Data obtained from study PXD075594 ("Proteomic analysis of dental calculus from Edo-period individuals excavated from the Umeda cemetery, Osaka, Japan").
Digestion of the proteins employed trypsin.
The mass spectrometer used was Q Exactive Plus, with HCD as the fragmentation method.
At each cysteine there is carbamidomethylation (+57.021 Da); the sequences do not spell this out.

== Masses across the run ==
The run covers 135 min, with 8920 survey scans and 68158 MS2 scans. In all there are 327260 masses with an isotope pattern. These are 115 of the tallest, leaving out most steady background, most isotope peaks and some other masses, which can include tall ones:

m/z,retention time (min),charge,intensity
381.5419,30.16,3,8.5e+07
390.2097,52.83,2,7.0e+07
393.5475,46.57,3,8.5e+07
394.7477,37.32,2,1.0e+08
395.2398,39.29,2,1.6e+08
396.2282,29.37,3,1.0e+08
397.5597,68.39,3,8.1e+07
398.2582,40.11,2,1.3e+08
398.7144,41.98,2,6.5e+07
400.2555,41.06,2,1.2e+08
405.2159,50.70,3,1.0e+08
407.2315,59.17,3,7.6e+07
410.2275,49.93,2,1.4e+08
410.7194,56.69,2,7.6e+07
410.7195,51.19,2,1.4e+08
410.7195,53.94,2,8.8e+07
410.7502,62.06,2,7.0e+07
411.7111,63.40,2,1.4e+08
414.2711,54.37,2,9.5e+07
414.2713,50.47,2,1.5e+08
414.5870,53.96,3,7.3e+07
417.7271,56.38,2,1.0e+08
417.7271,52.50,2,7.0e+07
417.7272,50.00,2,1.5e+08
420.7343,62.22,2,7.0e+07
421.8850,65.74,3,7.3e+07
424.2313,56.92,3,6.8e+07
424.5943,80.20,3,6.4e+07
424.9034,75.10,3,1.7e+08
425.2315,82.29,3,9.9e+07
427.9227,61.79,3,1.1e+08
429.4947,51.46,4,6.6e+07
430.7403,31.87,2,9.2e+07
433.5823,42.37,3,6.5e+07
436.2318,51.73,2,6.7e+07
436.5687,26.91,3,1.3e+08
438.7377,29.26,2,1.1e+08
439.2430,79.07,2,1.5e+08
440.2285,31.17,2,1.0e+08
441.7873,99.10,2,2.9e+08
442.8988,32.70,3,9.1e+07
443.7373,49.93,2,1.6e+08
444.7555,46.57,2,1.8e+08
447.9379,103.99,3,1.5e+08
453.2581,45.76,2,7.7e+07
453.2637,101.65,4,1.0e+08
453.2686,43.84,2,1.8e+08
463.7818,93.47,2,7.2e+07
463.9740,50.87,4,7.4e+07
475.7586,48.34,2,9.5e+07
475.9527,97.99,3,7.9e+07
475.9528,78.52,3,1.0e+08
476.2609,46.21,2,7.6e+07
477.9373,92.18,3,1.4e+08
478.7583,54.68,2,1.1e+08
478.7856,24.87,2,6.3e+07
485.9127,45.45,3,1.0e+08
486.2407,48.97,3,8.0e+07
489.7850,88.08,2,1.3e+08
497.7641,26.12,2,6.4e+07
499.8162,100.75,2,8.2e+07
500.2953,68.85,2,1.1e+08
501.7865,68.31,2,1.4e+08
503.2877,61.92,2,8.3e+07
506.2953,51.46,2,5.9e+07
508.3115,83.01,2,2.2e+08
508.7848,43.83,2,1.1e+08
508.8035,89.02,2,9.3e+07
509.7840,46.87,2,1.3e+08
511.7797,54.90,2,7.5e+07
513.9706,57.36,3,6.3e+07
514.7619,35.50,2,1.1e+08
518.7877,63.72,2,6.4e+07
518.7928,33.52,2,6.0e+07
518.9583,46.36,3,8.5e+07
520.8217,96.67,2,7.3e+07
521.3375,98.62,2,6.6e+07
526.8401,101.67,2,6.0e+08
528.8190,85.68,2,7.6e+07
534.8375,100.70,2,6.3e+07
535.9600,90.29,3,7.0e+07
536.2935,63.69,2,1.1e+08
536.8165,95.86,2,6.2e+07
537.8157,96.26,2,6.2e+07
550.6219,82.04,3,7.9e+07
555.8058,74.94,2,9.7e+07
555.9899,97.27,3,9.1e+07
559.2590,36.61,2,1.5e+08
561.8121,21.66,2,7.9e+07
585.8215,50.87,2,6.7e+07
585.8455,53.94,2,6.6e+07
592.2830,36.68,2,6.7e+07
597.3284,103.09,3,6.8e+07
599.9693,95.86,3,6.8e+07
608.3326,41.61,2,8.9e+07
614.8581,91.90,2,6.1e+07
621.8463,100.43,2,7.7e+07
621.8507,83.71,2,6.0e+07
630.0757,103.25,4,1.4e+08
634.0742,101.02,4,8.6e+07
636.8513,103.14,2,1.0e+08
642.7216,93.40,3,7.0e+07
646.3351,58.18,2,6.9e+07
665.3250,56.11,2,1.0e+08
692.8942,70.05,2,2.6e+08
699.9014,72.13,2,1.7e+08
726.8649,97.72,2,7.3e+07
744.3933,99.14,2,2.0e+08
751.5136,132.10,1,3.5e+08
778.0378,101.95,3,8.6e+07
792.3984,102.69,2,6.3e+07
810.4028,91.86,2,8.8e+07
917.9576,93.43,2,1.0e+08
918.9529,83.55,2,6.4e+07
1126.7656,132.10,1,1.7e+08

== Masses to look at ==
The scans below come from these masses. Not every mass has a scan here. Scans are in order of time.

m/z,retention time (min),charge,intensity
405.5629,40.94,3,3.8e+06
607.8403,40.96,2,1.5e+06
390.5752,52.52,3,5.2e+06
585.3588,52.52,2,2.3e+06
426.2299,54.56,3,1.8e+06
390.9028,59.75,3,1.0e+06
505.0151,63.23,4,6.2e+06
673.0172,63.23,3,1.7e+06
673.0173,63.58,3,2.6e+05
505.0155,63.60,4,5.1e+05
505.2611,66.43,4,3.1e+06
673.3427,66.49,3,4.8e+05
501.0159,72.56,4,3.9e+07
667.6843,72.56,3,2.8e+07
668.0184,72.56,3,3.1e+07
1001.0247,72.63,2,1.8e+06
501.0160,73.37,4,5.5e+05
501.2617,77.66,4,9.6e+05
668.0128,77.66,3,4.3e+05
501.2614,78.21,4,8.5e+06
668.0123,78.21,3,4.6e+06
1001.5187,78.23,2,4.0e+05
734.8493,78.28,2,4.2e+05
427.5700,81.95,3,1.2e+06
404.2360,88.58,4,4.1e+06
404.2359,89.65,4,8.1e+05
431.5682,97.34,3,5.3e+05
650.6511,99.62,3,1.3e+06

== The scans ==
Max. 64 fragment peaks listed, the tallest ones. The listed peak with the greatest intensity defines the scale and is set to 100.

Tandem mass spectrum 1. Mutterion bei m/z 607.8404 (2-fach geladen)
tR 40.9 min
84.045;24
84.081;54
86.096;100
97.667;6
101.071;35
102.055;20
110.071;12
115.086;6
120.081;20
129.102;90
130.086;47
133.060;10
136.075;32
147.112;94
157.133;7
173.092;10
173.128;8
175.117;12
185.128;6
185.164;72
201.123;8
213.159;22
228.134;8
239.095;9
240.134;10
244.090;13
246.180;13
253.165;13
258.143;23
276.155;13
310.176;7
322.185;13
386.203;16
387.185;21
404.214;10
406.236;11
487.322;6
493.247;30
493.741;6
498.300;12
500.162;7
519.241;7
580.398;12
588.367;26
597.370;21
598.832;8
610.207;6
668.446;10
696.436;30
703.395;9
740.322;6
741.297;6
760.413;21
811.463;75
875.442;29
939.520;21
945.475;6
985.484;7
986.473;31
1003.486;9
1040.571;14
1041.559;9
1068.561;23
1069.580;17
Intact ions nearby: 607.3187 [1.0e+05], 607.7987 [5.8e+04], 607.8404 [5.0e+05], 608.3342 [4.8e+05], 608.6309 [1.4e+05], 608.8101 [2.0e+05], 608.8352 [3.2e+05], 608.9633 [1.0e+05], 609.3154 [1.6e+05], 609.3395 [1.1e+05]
What it could be:
  LRVEVVDQEK (99%)
Annotated peaks: Imm-L/I 86.096, y1 147.112, y1-H2O 129.102, b7 811.463, Imm-K-NH3 84.081, y1-NH3 130.086, Imm-Q 101.071, b6 696.436, Imm-E-H2O 84.045, y2-H2O 258.143, b9 1068.561, b5 597.370, y3-NH3 387.185, b8 939.520, Imm-E 102.055, y3-H2O 386.203, a9 1040.571, y2 276.155, int DQ 244.090, b2-NH3 253.165, b4 498.300, b7 2+ 406.236, y3 404.214, a6 668.446, precursor-H2O 2+ 598.832, y4 519.241, y8 945.475

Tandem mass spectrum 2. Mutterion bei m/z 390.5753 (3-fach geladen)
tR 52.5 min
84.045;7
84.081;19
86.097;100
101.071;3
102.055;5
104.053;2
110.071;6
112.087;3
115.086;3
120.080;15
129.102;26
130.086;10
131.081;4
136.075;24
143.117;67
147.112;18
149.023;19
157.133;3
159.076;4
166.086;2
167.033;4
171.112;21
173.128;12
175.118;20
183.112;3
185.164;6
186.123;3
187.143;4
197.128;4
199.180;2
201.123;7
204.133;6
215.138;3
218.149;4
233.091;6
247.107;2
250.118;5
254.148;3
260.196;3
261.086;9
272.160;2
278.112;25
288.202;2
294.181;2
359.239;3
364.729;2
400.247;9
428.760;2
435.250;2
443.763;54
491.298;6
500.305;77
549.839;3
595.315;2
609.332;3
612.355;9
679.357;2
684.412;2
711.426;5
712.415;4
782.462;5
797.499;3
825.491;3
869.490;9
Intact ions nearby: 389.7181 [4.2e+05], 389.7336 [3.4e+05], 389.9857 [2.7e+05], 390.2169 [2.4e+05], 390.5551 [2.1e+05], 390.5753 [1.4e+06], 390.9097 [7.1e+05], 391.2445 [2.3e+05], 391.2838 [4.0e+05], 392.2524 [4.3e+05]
What it could be:
  AVISAVNRALR (99%)
Annotated peaks: Imm-L/I 86.097, y9 2+ 500.305, a2 143.117, y8 2+ 443.763, b2 171.112, y1 175.118, int IS-CO 173.128, y8-NH3 869.490, y5-NH3 612.355, y7 2+ 400.247, int IS 201.123, y9-H2O 2+ 491.298, y7-NH3 782.462, y6-NH3 711.426, int SA 159.076, int SA-CO 131.081, Imm-R-NH3 112.087, y10 2+ 549.839, int IS-H2O 183.112, y3 359.239, int ISA-H2O 254.148, y8-NH3 2+ 435.250, y6 2+ 364.729, y2 288.202, int ISA 272.160

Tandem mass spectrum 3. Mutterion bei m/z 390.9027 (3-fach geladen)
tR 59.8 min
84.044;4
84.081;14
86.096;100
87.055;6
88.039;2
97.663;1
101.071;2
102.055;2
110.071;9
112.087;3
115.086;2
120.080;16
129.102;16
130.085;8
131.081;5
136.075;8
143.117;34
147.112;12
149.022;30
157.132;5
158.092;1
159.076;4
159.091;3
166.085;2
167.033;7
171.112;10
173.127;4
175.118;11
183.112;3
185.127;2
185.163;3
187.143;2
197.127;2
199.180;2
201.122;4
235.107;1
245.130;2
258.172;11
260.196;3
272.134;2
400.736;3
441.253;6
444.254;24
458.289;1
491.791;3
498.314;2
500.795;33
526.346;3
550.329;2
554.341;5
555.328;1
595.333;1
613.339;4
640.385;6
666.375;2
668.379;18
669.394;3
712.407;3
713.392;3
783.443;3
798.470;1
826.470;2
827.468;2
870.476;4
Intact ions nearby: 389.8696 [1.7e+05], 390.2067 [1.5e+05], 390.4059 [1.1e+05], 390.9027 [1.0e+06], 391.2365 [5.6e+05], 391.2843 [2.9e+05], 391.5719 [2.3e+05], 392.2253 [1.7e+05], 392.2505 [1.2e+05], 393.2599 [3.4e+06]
Relative to scan 2, this peptide measures about 0.98 Da heavier. Shared peaks include scan 2's b2 and y1. Moved by the same mass, divided by the ion's charge: that scan's y7 2+ to 400.736, y8 2+ to 444.254, y9 2+ to 500.795, y10 2+ to 550.329.
What it could be:
  AVISAVN(+0.98)RALR (99%)
Annotated peaks: Imm-L/I 86.096, a2 143.117, y9 2+ 500.795, y8 2+ 444.254, y1 175.118, y4 2+ 258.172, b2 171.112, int AL-CO 157.132, int SA-CO 131.081, y8-NH3 870.476, int IS 201.122, int SA 159.076, y5-NH3 613.339, int IS-CO 173.127, Imm-R-NH3 112.087, y9-H2O 2+ 491.791, int IS-H2O 183.112, y7 2+ 400.736, y6-NH3 712.407, y7-NH3 783.443, int AL 185.127, int N(+0.98)R 272.134, y10 2+ 550.329, y4-NH3 498.314, y1-NH3 158.092

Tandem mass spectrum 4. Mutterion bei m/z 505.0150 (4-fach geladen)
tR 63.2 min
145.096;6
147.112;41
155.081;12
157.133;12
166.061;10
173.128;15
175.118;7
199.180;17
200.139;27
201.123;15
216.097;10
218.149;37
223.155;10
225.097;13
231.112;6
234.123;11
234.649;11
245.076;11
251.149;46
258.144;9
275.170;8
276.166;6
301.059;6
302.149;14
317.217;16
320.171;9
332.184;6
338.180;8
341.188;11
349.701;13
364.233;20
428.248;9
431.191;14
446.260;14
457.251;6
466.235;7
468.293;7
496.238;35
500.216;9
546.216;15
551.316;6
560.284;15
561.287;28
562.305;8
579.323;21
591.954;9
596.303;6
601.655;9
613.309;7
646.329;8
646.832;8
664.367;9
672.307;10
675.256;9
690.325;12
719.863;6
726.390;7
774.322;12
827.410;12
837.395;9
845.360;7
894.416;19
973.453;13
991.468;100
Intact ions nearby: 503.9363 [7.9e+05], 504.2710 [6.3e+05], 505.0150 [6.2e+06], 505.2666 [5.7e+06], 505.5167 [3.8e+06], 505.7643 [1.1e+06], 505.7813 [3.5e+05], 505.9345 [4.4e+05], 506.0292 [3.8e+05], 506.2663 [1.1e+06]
What it could be:
  ILHSQFTAKPGFEDEVAK (95%)
Annotated peaks: y9 991.468, int LH 251.149, y1 147.112, y2 218.149, y9 2+ 496.238, y5 561.287, y2-H2O 200.139, b5 579.323, b3 364.233, y8 894.416, a2 199.180, y3 317.217, y10 2+ 560.284, y2-NH3 201.123, int PGFED 546.216, int PGFE 431.191, y4 446.260, int PGF 302.149, int HS 225.097, y9-H2O 973.453, y6 690.325, int PG 155.081, y15 2+ 827.410, int ED 245.076, int SQ 216.097, int LH-CO 223.155, y7 837.395, y4-H2O 428.248, int PGFEDE 675.256, int LHS-H2O 320.171, y12 2+ M+1 646.832, int LHS 338.180, y12 2+ 646.329, b6 726.390, y13 2+ 719.863

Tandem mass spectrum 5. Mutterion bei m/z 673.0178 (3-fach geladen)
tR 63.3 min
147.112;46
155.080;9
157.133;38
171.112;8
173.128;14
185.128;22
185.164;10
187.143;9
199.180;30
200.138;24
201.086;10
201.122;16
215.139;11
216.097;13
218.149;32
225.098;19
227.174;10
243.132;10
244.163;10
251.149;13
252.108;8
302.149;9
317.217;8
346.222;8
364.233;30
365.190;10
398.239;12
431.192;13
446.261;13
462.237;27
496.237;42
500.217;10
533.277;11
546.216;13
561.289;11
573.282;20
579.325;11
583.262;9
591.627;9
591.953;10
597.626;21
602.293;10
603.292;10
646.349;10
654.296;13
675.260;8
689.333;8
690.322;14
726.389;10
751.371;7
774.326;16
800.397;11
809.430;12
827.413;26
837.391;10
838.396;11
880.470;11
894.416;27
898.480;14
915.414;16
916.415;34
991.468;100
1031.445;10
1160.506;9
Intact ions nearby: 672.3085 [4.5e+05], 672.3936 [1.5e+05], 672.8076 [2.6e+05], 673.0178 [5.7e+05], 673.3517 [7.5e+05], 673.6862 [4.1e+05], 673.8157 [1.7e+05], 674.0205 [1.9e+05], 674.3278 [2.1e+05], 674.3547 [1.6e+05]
The same neutral mass as scan 4, in a different charge state and at about the same time. Shared peaks include scan 4's y4, y5, y6, y7, y8, y9, y9 2+ and y15 2+.
What it could be:
  ILHSQFTAKPGFEDEVAK (99%)
Annotated peaks: y9 991.468, y1 147.112, y9 2+ 496.237, y2 218.149, a2 199.180, b3 364.233, y8 894.416, y15 2+ 827.413, y2-H2O 200.138, y16 3+ 597.626, int HS 225.098, y2-NH3 201.122, y6 690.322, b8 898.480, int SQ 216.097, int PGFED 546.216, int PGFE 431.192, int LH 251.149, y4 446.261, int TAKP 398.239, b7-H2O 809.430, b8-H2O 880.470, y7 M+1 838.396, b5 579.325, y5 561.289, y7 837.391, b6 726.389, b2 227.174, int PG 155.080, int PGF 302.149, int PGFEDE 675.260, b3-H2O 346.222, y3 317.217, int VA 171.112

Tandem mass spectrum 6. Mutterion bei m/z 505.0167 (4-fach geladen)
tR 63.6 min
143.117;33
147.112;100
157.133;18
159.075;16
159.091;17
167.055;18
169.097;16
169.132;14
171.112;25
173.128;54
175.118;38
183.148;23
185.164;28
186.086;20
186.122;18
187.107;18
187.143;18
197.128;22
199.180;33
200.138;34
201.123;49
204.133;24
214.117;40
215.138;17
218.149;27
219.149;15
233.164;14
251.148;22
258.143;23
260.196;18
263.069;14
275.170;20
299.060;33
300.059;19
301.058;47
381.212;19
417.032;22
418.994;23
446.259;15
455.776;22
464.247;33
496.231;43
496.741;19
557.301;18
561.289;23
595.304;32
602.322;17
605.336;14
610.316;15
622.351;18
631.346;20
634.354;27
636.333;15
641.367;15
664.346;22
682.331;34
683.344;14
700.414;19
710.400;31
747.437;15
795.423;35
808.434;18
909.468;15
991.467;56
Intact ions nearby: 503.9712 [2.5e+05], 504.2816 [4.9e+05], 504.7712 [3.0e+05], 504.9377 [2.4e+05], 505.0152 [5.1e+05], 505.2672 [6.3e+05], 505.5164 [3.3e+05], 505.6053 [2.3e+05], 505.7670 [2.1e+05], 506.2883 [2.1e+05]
Same neutral mass as scan 5, in a different charge state and at about the same time. Recurring here: that scan's y1, y2, y4, y5, y9 and y9 2+.
What it could be:
  ILHSQFTAKPGFEDEVAK (90%)
Annotated peaks: y1 147.112, y9 991.467, y2-NH3 201.123, y9 2+ 496.231, y2-H2O 200.138, a2 199.180, y2 218.149, y5 561.289, y4 446.259

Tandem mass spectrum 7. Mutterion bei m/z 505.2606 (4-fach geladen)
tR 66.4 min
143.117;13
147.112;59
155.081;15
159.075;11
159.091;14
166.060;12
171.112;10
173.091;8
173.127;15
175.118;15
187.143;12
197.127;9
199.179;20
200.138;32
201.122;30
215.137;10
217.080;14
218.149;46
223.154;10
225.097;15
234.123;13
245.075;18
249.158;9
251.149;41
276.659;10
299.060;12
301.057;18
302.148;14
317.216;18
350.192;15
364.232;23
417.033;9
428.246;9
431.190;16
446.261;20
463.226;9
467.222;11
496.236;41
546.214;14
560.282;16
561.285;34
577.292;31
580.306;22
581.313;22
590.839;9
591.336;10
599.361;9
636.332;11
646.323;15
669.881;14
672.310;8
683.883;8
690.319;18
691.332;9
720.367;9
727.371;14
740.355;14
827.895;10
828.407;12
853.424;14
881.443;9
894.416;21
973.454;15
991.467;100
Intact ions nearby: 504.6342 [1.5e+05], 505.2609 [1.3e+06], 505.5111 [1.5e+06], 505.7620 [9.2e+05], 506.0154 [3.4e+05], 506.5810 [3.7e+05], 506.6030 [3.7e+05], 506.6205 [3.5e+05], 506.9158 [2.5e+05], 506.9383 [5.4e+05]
Compared with scan 6, this peptide measures about 0.98 Da heavier. The peaks in common include scan 6's y1, y2, y4, y5, y9 and y9 2+.
What it could be:
  ILHSQ(+0.98)FTAKPGFEDEVAK (95%)
Annotated peaks: y9 991.467, y1 147.112, y2 218.149, y9 2+ 496.236, int LH 251.149, y5 561.285, y2-H2O 200.138, y2-NH3 201.122, b3 364.232, b5 580.306, y8 894.416, a2 199.179, y4 446.261, int ED 245.075, y3 317.216, y10 2+ 560.282, int PGFE 431.190, int PG 155.081, y9-H2O 973.454, int HS 225.097, y12 2+ 646.323, b6 727.371, int PGF 302.148, int SQ(+0.98) 217.080, int PGFED 546.214, int VA-CO 143.117, int LHSQ(+0.98) 467.222, int LH-CO 223.154, y15 2+ 827.895, int VA 171.112, y4-H2O 428.246, b8-H2O 881.443, b13-H2O 2+ 720.367, int TA 173.091, y6-H2O 672.310

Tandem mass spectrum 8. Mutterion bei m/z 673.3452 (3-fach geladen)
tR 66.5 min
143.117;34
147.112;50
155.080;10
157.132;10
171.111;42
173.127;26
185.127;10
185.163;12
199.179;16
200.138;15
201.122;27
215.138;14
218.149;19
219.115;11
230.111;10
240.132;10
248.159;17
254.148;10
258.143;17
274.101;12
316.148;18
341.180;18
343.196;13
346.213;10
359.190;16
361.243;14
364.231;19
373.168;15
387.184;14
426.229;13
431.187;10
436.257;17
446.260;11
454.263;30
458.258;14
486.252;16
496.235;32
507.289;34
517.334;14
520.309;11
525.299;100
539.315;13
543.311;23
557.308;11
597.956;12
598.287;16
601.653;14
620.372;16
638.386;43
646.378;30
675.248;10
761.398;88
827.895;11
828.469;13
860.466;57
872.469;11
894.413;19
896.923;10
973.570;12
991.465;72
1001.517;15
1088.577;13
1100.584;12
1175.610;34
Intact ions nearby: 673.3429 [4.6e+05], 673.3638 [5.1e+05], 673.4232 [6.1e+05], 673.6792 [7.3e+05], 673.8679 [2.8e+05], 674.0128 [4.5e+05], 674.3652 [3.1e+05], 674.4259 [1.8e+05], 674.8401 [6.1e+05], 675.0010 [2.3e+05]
The same neutral mass as scan 7, in a different charge state and at about the same time. Recurring here: scan 7's b3, y1, y2, y4, y8, y9, y9 2+ and y15 2+.
What it could be:
  ILHSQ(+0.98)FTAKPGFEDEVAK (80%)
Annotated peaks: y9 991.465, y1 147.112, y9 2+ 496.235, y2-NH3 201.122, b3 364.231, y8 894.413, y2 218.149, a2 199.179, y16 3+ M+1 598.287, y2-H2O 200.138, y16 3+ 597.956, y15 2+ 827.895, y4 446.260, int PGFE 431.187

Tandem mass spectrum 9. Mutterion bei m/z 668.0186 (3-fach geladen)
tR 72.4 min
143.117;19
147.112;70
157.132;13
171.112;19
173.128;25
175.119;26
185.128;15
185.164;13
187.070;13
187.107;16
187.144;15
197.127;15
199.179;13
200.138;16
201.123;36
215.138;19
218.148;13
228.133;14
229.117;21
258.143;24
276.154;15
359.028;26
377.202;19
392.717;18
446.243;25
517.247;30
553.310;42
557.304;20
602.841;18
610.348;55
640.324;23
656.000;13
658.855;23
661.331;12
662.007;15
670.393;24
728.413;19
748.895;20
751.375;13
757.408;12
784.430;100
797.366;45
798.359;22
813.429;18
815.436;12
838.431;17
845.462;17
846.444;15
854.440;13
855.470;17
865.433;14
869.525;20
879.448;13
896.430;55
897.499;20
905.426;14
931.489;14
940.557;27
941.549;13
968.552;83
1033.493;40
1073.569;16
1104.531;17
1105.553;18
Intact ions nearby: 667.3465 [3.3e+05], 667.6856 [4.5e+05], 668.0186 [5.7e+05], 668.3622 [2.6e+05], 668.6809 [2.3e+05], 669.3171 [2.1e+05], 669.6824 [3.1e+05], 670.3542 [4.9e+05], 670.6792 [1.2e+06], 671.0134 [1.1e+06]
What it could be:
  ERGITINIAHVEYQTEK with an M+1 precursor (99%)
Annotated peaks: b7 784.430, b9 968.552, y1 147.112, y7 896.430, y6 797.366, b10 2+ 553.310, y8 1033.493, int VE-CO 201.123, y8 2+ 517.247, a9 940.557, y2-H2O 258.143, b6 670.393, b12-NH3 2+ 658.855, int VE 229.117, b5 557.304, b13 2+ 748.895, int GI 171.112, int IT 215.138, y3 377.202, int GI-CO 143.117, b11 2+ 602.841, b7 2+ 392.717, y9 1104.531, int IN-CO 200.138, int IT-CO 187.144, precursor-NH3 3+ 662.007, int IA 185.128, y2 276.154, int IT-H2O 197.127, int IN 228.133, b15-H2O 2+ 854.440, int IA-CO 157.132

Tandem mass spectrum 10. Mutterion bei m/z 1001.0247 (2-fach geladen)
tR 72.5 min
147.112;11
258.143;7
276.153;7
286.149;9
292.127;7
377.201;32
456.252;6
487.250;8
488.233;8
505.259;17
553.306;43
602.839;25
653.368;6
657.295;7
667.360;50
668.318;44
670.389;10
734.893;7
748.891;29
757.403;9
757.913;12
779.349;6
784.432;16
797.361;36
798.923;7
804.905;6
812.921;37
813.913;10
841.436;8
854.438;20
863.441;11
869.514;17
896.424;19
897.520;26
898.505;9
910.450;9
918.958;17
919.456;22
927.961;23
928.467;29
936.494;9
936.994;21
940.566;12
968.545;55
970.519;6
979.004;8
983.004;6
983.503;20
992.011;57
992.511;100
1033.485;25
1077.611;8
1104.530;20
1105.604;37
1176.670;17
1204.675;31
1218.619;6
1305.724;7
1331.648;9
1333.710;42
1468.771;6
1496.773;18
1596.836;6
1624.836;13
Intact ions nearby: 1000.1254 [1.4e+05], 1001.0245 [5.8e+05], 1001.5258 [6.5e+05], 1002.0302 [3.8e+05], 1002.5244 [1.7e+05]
What it could be:
  ERGITINIAHVEYQTEK (99%)
Annotated peaks: precursor-NH3 2+ 992.511, precursor-H2O 2+ 992.011, b9 968.545, b12 2+ 667.360, y5 668.318, b10 2+ 553.306, b12 1333.710, b14 2+ 812.921, b10 1105.604, y6 797.361, y3 377.201, b11 1204.675, b13 2+ 748.891, b16 2+ M+1 928.467, b11 2+ 602.839, y8 1033.485, b16 2+ 927.961, b16-NH3 2+ 919.456, y9 1104.530, b15-H2O 2+ 854.438, y7 896.424, b13 1496.773, a11 1176.670, y4 505.259, b16-H2O 2+ 918.958, b7 784.432, b14 1624.836, b15 2+ 863.441, y1 147.112, b6 670.389, y16 2+ 936.494, y11 1331.648, b2 286.149, a10 1077.611, y4-NH3 488.233, y4-H2O 487.250, int YQ 292.127, y2 276.153, a12 1305.724, y2-H2O 258.143, b4 456.252, a13 1468.771, a14 1596.836, y6-H2O 779.349

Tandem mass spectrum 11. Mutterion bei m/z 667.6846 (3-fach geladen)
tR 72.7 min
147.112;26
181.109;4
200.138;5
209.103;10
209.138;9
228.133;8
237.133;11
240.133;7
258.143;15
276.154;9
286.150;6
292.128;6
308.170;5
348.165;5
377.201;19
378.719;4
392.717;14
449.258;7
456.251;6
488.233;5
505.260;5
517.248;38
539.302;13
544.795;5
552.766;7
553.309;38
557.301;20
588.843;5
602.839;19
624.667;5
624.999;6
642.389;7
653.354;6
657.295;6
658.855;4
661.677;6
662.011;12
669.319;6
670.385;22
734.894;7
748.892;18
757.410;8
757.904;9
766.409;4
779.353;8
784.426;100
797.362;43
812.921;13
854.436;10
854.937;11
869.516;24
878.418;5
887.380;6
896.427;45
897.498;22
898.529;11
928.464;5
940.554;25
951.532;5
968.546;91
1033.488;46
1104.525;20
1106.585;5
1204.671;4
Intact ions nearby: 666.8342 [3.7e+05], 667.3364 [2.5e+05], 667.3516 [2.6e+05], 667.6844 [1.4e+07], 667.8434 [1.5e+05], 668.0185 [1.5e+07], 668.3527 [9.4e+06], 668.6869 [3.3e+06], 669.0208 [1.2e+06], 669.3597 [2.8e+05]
Same neutral mass as scan 10, at another charge and at about the same time. The peaks in common include that scan's y1, y2, y3, y4, y6, y7, y8 and y9.
What it could be:
  ERGITINIAHVEYQTEK (99%)
Annotated peaks: b7 784.426, b9 968.546, y8 1033.488, y7 896.427, y6 797.362, y8 2+ 517.248, b10 2+ 553.309, y1 147.112, a9 940.554, b6 670.385, y9 1104.525, b5 557.301, y3 377.201, b11 2+ 602.839, b13 2+ 748.892, y2-H2O 258.143, b7 2+ 392.717, b14 2+ 812.921, precursor-NH3 3+ 662.011, b15-NH3 2+ 854.937, int HV 237.133, b15-H2O 2+ 854.436, int AH 209.103, y2 276.154, int HV-CO 209.138, y6-H2O 779.353, int IN 228.133, b8 2+ 449.258, y9 2+ 552.766, a6 642.389, precursor-H2O 3+ 661.677, int YQ 292.128, y16 3+ M+1 624.999, b6-NH3 653.354, b2 286.150, b4 456.251, y4-NH3 488.233, y4 505.260, y16 3+ 624.667, b10-NH3 2+ 544.795, int IN-CO 200.138, y7-H2O 878.418, int AHV 308.170, b7-H2O 766.409, int AH-CO 181.109, b11 1204.671

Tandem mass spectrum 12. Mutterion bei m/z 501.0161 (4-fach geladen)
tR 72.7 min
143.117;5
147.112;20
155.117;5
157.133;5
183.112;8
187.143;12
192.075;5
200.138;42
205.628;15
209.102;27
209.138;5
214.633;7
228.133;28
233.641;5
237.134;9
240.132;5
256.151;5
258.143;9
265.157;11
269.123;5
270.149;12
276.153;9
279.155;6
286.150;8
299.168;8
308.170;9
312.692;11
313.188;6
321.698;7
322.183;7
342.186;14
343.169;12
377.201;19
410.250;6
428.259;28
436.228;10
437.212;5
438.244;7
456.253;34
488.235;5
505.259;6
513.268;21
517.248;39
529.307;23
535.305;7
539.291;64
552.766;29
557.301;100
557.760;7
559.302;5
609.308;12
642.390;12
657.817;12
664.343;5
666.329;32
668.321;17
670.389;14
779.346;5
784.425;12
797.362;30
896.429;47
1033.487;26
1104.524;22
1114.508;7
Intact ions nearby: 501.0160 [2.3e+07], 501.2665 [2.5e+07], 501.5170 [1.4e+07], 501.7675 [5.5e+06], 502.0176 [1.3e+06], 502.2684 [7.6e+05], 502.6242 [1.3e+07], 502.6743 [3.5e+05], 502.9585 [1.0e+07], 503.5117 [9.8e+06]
The same neutral mass as scan 10, at another charge and at about the same time. The peaks in common include scan 10's y2, y3, y4, y5, y6, y7, y8 and y9.
What it could be:
  ERGITINIAHVEYQTEK (99%)
Annotated peaks: b5 557.301, b5-H2O 539.291, y7 896.429, int IN-CO 200.138, y8 2+ 517.248, b4 456.253, y11 2+ 666.329, y6 797.362, y9 2+ 552.766, int IN 228.133, a4 428.259, int AH 209.102, y8 1033.487, a5 529.307, y9 1104.524, y1 147.112, y3 377.201, y5 668.321, b6 670.389, b7 784.425, y10 2+ 609.308, b3 343.169, y11-NH3 2+ 657.817, a6 642.390, b5-H2O 2+ 270.149, int NIAH 436.228, int HV 237.134, y2-H2O 258.143, y2 276.153, int AHV 308.170, int NIA 299.168, b2 286.150, b4-H2O 438.244, int IAH 322.183, b5 2+ 279.155, y4 505.259, y6-H2O 779.346, int HV-CO 209.138, int AHVE 437.212, b2-NH3 269.123, y4-NH3 488.235

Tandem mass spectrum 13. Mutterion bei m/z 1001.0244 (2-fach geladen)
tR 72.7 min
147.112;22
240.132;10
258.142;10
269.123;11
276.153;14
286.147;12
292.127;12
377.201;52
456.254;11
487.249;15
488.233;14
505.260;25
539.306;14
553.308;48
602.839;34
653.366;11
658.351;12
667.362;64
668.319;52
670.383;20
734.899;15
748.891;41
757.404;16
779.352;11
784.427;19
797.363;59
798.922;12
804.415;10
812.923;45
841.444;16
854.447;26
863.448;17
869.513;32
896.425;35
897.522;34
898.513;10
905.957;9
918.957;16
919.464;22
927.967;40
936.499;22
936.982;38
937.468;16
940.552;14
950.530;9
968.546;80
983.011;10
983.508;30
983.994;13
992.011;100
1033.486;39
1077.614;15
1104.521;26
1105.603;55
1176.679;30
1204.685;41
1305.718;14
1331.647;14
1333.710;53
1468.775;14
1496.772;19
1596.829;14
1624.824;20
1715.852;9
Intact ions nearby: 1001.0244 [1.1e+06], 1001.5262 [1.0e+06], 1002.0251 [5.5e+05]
The same precursor as scan 10 and at about the same time. The peaks in common include scan 10's y4, y5, y6, y7, y8, y9, y11 and y16 2+.
What it could be:
  ERGITINIAHVEYQTEK (99%)
Annotated peaks: precursor-H2O 2+ 992.011, b9 968.546, b12 2+ 667.362, y6 797.363, b10 1105.603, b12 1333.710, y3 377.201, y5 668.319, b10 2+ 553.308, b14 2+ 812.923, b13 2+ 748.891, b11 1204.685, b16 2+ 927.967, y8 1033.486, y7 896.425, b11 2+ 602.839, a11 1176.679, b15-H2O 2+ 854.447, y9 1104.521, y4 505.260, y16 2+ 936.499, y1 147.112, b16-NH3 2+ 919.464, b14 1624.824, b6 670.383, b7 784.427, b13 1496.772, b15 2+ 863.448, b16-H2O 2+ 918.957, y4-H2O 487.249, a10 1077.614, a13 1468.775, y2 276.153, a14 1596.829, a9 940.552, y4-NH3 488.233, a12 1305.718, y11 1331.647, b12-H2O 2+ 658.351, int YQ 292.127, b2 286.147, b4 456.254, b6-NH3 653.366, y6-H2O 779.352, b2-NH3 269.123, b14-NH3 2+ 804.415, y2-H2O 258.142, b9-H2O 950.530

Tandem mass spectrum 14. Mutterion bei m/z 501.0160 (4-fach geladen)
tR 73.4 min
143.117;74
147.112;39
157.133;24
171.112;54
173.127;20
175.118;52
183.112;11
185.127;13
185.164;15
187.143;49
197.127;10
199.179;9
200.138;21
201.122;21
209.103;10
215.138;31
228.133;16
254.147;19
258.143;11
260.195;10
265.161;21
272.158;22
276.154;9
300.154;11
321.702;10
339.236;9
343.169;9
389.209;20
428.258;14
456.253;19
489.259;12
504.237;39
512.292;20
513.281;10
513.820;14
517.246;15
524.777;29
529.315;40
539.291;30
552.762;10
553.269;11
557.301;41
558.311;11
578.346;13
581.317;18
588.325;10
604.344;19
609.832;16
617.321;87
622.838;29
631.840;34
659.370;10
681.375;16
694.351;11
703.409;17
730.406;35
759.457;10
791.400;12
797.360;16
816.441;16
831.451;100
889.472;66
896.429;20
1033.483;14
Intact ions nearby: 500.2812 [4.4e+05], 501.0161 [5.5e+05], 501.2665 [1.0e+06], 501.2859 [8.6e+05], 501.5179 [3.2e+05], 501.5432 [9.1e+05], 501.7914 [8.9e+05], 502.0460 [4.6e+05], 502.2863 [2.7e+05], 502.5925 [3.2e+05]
The same neutral mass as scan 10, at another charge. Recurring here: that scan's b4, y1, y2, y6, y7 and y8.
What it could be:
  ERGITINIAHVEYQTEK (99%)
Annotated peaks: b5 557.301, y1 147.112, b5-H2O 539.291, y7 896.429, b4 456.253, y6 797.360, y8 2+ 517.246, y8 1033.483, a4 428.258, y9 2+ M+1 553.269, y2-H2O 258.143, y9 2+ 552.762, b3 343.169, y2 276.154

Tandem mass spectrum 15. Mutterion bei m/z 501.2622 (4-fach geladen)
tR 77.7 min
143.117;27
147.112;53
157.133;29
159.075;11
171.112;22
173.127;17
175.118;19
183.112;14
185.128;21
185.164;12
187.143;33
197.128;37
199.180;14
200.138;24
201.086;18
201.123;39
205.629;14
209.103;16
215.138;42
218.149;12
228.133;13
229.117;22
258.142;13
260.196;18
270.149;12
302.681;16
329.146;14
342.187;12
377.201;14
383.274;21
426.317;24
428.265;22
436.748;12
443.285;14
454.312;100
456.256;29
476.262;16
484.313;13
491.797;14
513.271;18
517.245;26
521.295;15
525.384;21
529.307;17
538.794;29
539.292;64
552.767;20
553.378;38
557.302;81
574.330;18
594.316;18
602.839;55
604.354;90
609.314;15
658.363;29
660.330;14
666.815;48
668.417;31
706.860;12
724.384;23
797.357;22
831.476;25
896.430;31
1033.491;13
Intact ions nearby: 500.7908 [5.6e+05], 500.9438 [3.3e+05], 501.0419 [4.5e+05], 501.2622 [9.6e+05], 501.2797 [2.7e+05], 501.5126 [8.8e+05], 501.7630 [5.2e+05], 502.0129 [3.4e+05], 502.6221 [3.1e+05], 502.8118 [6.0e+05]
Compared with scan 12, this peptide measures about 0.98 Da heavier. Recurring here: scan 12's y1, y3, y6, y7, y8, y8 2+, y9 2+ and y10 2+. Shifted by that mass, divided by the ion's charge: scan 12's y11 2+ to 666.815.
What it could be:
  ERGITIN(+0.98)IAHVEYQTEK (90%)
  ERGITINIAHVEYQTEK with an M+1 precursor (10%)
Annotated peaks, assuming the first: b5 557.302, b5-H2O 539.292, y1 147.112, y11 2+ 666.815, y7 896.430, b4 456.256, y8 2+ 517.245, y6 797.357, y9 2+ 552.767, a5 529.307, b9-H2O 2+ 476.262, y10 2+ 609.314, y3 377.201, y8 1033.491, y2-H2O 258.142, b5-H2O 2+ 270.149

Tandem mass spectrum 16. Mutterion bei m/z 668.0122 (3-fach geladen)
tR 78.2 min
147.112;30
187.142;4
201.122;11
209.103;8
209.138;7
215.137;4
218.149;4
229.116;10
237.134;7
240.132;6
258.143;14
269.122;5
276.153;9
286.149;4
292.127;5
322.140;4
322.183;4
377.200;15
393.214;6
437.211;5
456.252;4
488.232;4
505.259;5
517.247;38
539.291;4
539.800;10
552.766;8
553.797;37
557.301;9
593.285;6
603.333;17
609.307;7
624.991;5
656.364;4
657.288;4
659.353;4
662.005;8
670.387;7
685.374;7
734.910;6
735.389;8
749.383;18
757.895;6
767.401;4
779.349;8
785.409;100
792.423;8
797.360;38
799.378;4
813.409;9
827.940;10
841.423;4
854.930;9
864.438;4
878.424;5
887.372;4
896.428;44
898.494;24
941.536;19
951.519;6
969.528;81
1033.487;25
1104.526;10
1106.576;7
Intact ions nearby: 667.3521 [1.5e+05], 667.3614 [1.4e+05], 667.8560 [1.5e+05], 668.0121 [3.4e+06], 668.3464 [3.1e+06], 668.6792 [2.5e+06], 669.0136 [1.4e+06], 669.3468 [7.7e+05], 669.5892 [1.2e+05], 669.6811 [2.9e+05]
The same neutral mass as scan 15, at another charge. Recurring here: that scan's y1, y3, y6, y7, y8, y8 2+, y9 2+ and y10 2+.
What it could be:
  ERGITIN(+0.98)IAHVEYQTEK (99%)
Annotated peaks: b7 785.409, b9 969.528, y7 896.428, y8 2+ 517.247, y6 797.360, b10 2+ 553.797, y1 147.112, y8 1033.487, b8 898.494, a9 941.536, b13 2+ 749.383, b11 2+ 603.333, y3 377.200, y2-H2O 258.143, int IN(+0.98)-CO 201.122, int IN(+0.98) 229.116, y9 1104.526, b15-H2O 2+ 854.930, b14 2+ 813.409, b5 557.301, y2 276.153, precursor-H2O 3+ 662.005, y9 2+ 552.766, y6-H2O 779.349, int AH 209.103, int HV 237.134, int HV-CO 209.138, b6 670.387, y10 2+ 609.307, b9-H2O 951.519, int YQ 292.127, y4 505.259, int N(+0.98)IAH 437.211, b2-NH3 269.122, y7-H2O 878.424, y16 3+ 624.991, b5-H2O 539.291, b7-H2O 767.401, b4 456.252, b2 286.149, int IAH 322.183, int IT-CO 187.142, int IT 215.137, y4-NH3 488.232

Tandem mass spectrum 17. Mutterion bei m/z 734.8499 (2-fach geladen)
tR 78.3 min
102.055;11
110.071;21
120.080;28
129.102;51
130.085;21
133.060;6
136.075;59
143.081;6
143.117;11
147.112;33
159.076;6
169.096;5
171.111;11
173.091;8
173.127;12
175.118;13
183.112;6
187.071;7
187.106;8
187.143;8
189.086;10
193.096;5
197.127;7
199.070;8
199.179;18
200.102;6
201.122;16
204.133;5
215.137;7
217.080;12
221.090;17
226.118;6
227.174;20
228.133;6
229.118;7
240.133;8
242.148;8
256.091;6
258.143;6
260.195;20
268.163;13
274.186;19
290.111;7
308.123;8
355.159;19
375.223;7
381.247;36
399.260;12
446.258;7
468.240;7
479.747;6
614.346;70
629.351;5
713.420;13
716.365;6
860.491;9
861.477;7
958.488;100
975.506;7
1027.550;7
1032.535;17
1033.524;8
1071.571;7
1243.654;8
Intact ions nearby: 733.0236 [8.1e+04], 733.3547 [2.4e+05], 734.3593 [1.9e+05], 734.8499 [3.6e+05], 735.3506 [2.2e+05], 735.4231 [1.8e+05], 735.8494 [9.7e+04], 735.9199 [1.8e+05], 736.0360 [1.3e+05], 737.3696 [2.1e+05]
What it could be:
  YGSEGDFVPAADLK (99%)
Annotated peaks: y9-NH3 958.488, y6 614.346, Imm-Y 136.075, y1-H2O 129.102, y1 147.112, Imm-F 120.080, y1-NH3 130.085, y2 260.195, int PAAD 355.159, y10 1032.535, b2 221.090, int DL-CO 201.122, int VPA 268.163, y7 713.420, int SE 217.080, Imm-E 102.055, int SE-CO 189.086, y8 860.491, int SE-H2O 199.070, b3 308.123, int PAA 240.133, b3-H2O 290.111, y3 375.223, y9 975.506, int VP 197.127, int PAADL 468.240, int EG 187.071, y4 446.258, int DL 229.118, y9-NH3 2+ 479.747, int EG-CO 159.076, int AA 143.081, int PA 169.096, a2 193.096

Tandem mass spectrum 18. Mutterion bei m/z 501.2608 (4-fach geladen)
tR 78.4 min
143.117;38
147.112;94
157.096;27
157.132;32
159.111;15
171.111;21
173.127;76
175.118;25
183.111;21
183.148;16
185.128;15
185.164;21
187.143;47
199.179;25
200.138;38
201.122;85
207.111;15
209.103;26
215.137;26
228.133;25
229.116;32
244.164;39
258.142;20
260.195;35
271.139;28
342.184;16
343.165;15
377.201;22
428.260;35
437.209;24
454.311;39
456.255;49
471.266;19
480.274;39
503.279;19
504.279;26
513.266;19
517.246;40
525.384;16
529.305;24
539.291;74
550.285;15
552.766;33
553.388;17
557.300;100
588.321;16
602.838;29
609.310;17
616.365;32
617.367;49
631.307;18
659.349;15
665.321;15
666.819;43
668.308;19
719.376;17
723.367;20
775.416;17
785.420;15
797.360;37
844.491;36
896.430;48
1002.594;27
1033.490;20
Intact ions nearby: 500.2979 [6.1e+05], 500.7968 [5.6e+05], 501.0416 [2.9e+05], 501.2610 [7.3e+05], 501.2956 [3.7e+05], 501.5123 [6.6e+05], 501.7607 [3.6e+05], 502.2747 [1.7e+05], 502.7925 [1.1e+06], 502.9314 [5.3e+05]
Same neutral mass as scan 16, in a different charge state and at about the same time. Shared peaks include scan 16's y1, y3, y6, y7, y8, y8 2+, y9 2+ and y10 2+.
What it could be:
  ERGITIN(+0.98)IAHVEYQTEK (99%)
Annotated peaks: b5 557.300, y1 147.112, b5-H2O 539.291, b4 456.255, y7 896.430, y11 2+ 666.819, y8 2+ 517.246, y6 797.360, a4 428.260, y9 2+ 552.766, a5 529.305, int N(+0.98)IAH 437.209, y3 377.201, y2-H2O 258.142, y12 2+ 723.367, y8 1033.490, y10 2+ 609.310, b3 343.165, b7 785.420, b12-NH3 2+ 659.349

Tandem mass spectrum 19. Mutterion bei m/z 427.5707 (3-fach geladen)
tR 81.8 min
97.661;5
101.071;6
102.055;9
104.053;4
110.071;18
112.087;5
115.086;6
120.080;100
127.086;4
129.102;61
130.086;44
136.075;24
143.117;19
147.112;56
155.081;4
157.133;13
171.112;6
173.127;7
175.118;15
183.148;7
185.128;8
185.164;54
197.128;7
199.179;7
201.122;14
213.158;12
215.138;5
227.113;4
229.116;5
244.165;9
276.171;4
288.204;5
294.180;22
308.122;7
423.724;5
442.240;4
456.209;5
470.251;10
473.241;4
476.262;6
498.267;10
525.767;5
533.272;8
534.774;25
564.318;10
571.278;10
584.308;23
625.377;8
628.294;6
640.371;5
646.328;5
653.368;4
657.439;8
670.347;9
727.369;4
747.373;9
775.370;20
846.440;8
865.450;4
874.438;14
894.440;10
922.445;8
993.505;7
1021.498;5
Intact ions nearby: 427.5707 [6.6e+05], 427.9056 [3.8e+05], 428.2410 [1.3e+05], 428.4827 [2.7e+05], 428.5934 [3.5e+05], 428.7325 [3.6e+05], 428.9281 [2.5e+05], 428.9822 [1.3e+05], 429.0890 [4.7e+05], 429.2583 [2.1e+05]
What it could be:
  IVEGRLN(+0.98)GFFK (95%)
Annotated peaks: Imm-F 120.080, y1-H2O 129.102, y1 147.112, a2 185.164, y1-NH3 130.086, y9 2+ 534.774, y10 2+ 584.308, y2 294.180, int VE-CO 201.122, b2 213.158, y8 2+ 470.251, y4 498.267, Imm-E 102.055, int VE 229.116, y9-H2O 2+ 525.767, Imm-R-NH3 112.087, y7-NH3 865.450, y2-H2O 276.171, int VEGR 442.240

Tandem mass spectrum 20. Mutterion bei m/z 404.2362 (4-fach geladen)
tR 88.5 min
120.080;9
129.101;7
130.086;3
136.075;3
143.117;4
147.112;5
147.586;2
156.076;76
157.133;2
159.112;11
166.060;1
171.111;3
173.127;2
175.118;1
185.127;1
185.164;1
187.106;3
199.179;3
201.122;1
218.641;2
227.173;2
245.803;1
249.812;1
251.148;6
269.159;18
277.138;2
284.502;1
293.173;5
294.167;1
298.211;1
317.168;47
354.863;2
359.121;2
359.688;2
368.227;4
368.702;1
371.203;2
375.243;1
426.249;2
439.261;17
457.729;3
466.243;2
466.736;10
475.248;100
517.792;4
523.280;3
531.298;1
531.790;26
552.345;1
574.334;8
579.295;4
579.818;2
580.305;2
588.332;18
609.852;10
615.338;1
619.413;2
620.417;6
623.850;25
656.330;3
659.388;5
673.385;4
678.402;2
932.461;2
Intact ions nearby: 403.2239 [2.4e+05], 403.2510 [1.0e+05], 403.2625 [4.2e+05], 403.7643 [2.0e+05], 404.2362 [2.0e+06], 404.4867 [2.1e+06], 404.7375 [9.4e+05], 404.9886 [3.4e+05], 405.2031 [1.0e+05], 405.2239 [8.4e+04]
What it could be:
  HRGIDRVDLLAVLH (99%)
Annotated peaks: b8 2+ 475.248, y1 156.076, b8 3+ 317.168, b9 2+ 531.790, b11 2+ 623.850, b10 2+ 588.332, y2 269.159, y4 439.261, b8-NH3 2+ 466.736, y2-H2O 251.148, b5 579.295, int GI-CO 143.117, y3 368.227, b12 2+ 673.385, int GI 171.111, int LL-CO 199.179, b9-NH3 2+ 523.280, b2-NH3 277.138, b9 3+ 354.863, b8-H2O 2+ 466.243, b2 2+ 147.586, int DRV 371.203, int LA-CO 157.133, int LL 227.173, b6-NH3 2+ 359.688, b10-NH3 2+ 579.818, b8-NH3 932.461, b2 294.167, b6 3+ 245.803, int LA 185.127, int LLA 298.211, b11-NH3 2+ 615.338, y5 552.345

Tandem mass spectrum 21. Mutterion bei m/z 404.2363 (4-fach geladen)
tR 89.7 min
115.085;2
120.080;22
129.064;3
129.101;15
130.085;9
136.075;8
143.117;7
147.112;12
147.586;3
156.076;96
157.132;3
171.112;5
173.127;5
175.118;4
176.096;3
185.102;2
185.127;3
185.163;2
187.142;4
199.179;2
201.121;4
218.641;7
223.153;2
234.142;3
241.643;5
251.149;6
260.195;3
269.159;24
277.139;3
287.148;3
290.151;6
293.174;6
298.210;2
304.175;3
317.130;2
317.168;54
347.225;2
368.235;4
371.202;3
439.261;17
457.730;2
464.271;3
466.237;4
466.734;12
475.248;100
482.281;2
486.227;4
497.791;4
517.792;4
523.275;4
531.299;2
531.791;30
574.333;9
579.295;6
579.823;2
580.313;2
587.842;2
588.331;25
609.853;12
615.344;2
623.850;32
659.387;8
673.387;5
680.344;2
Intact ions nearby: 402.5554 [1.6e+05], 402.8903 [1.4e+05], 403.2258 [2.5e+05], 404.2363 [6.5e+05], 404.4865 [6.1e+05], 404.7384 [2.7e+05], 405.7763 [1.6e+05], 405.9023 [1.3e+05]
The same precursor as scan 20. The peaks in common include that scan's b8 3+, b9 2+, b10 2+, b11 2+, b12 2+, y1, y2 and y4.
What it could be:
  HRGIDRVDLLAVLH (99%)
Annotated peaks: b8 2+ 475.248, y1 156.076, b8 3+ 317.168, b11 2+ 623.850, b9 2+ 531.791, b10 2+ 588.331, y2 269.159, y4 439.261, b8-NH3 2+ 466.734, int GI-CO 143.117, y2-H2O 251.149, b5 2+ 290.151, b5 579.295, int GI 171.112, b12 2+ 673.387, int DRVD 486.227, b9-NH3 2+ 523.275, b3 2+ 176.096, int DRV 371.202, b2-NH3 277.139, int LA 185.127, b2 2+ 147.586, int LA-CO 157.132, b4 464.271, b10-NH3 2+ 579.823, int LLA 298.210

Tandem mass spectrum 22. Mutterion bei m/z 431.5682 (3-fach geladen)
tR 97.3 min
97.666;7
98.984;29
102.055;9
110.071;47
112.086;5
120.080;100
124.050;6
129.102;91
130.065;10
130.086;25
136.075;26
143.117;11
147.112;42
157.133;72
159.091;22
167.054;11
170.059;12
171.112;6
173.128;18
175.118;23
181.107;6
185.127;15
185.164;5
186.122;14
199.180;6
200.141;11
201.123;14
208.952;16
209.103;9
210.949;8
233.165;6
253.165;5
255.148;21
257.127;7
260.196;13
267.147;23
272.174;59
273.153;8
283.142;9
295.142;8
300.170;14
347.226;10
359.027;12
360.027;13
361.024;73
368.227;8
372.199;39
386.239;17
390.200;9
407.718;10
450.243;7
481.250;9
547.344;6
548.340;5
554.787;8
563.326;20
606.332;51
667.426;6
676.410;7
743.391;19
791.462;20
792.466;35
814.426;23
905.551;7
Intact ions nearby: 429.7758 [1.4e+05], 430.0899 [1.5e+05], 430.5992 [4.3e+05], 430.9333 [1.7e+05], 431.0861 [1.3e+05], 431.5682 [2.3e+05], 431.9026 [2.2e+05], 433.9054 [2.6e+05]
What it could be:
  ALFFAHGFNIR (99%)
Annotated peaks: Imm-F 120.080, a2 157.133, y5 606.332, Imm-H 110.071, y6 2+ 372.199, y1 175.118, y7 814.426, y6 743.391, b2 185.127, y7 2+ 407.718, y8 2+ 481.250, y9 2+ 554.787, Imm-R-NH3 112.086

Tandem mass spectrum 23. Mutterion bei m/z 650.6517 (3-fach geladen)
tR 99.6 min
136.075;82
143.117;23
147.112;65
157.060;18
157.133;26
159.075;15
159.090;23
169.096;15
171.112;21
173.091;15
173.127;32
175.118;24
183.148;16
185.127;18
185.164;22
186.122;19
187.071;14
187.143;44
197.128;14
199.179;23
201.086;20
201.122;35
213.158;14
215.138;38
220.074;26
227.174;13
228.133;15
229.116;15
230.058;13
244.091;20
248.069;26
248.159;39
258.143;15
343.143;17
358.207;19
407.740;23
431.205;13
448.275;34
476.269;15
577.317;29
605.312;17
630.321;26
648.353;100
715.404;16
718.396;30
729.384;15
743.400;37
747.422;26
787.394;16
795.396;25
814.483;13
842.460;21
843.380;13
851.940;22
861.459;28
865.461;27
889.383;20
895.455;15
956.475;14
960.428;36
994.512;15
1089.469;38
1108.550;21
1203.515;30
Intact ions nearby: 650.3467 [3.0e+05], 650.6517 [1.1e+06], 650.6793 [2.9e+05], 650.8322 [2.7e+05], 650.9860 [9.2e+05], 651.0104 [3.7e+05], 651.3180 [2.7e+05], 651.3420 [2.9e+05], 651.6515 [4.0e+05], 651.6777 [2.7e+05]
What it could be:
  CSIWRDAAENVAESLTK (99%)
Annotated peaks: y6 648.353, y1 147.112, y2 248.159, b9 1089.469, b8 960.428, y4 448.275, b10 1203.515, y5 577.317, y8 861.459, b2 248.069, a2 220.074, y7 747.422, y14 2+ 795.396, Imm-W 159.090, y15 2+ 851.940, b3-H2O 343.143, y16 2+ 895.455, b15-NH3 2+ 843.380, b2-H2O 230.058

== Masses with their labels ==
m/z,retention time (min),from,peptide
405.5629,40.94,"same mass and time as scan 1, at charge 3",LRVEVVDQEK
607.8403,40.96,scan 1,LRVEVVDQEK
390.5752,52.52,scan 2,AVISAVNRALR
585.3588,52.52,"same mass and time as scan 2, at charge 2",AVISAVNRALR
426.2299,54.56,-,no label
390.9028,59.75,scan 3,AVISAVN(+0.98)RALR
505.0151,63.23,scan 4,ILHSQFTAKPGFEDEVAK
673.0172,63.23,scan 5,ILHSQFTAKPGFEDEVAK
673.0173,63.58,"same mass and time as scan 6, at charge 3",ILHSQFTAKPGFEDEVAK
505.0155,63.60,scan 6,ILHSQFTAKPGFEDEVAK
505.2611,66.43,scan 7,ILHSQ(+0.98)FTAKPGFEDEVAK
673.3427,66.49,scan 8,ILHSQ(+0.98)FTAKPGFEDEVAK (uncertain)
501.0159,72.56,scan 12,ERGITINIAHVEYQTEK
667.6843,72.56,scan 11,ERGITINIAHVEYQTEK
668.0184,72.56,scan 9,ERGITINIAHVEYQTEK with an M+1 precursor
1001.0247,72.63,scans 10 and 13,ERGITINIAHVEYQTEK
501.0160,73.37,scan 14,ERGITINIAHVEYQTEK
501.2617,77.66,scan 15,ERGITIN(+0.98)IAHVEYQTEK
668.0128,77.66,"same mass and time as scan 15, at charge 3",ERGITIN(+0.98)IAHVEYQTEK
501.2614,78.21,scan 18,ERGITIN(+0.98)IAHVEYQTEK
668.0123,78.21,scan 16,ERGITIN(+0.98)IAHVEYQTEK
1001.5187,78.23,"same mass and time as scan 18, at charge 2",ERGITIN(+0.98)IAHVEYQTEK
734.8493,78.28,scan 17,YGSEGDFVPAADLK
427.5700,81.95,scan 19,IVEGRLN(+0.98)GFFK
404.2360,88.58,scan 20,HRGIDRVDLLAVLH
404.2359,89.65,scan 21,HRGIDRVDLLAVLH
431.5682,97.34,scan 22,ALFFAHGFNIR
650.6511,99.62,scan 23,CSIWRDAAENVAESLTK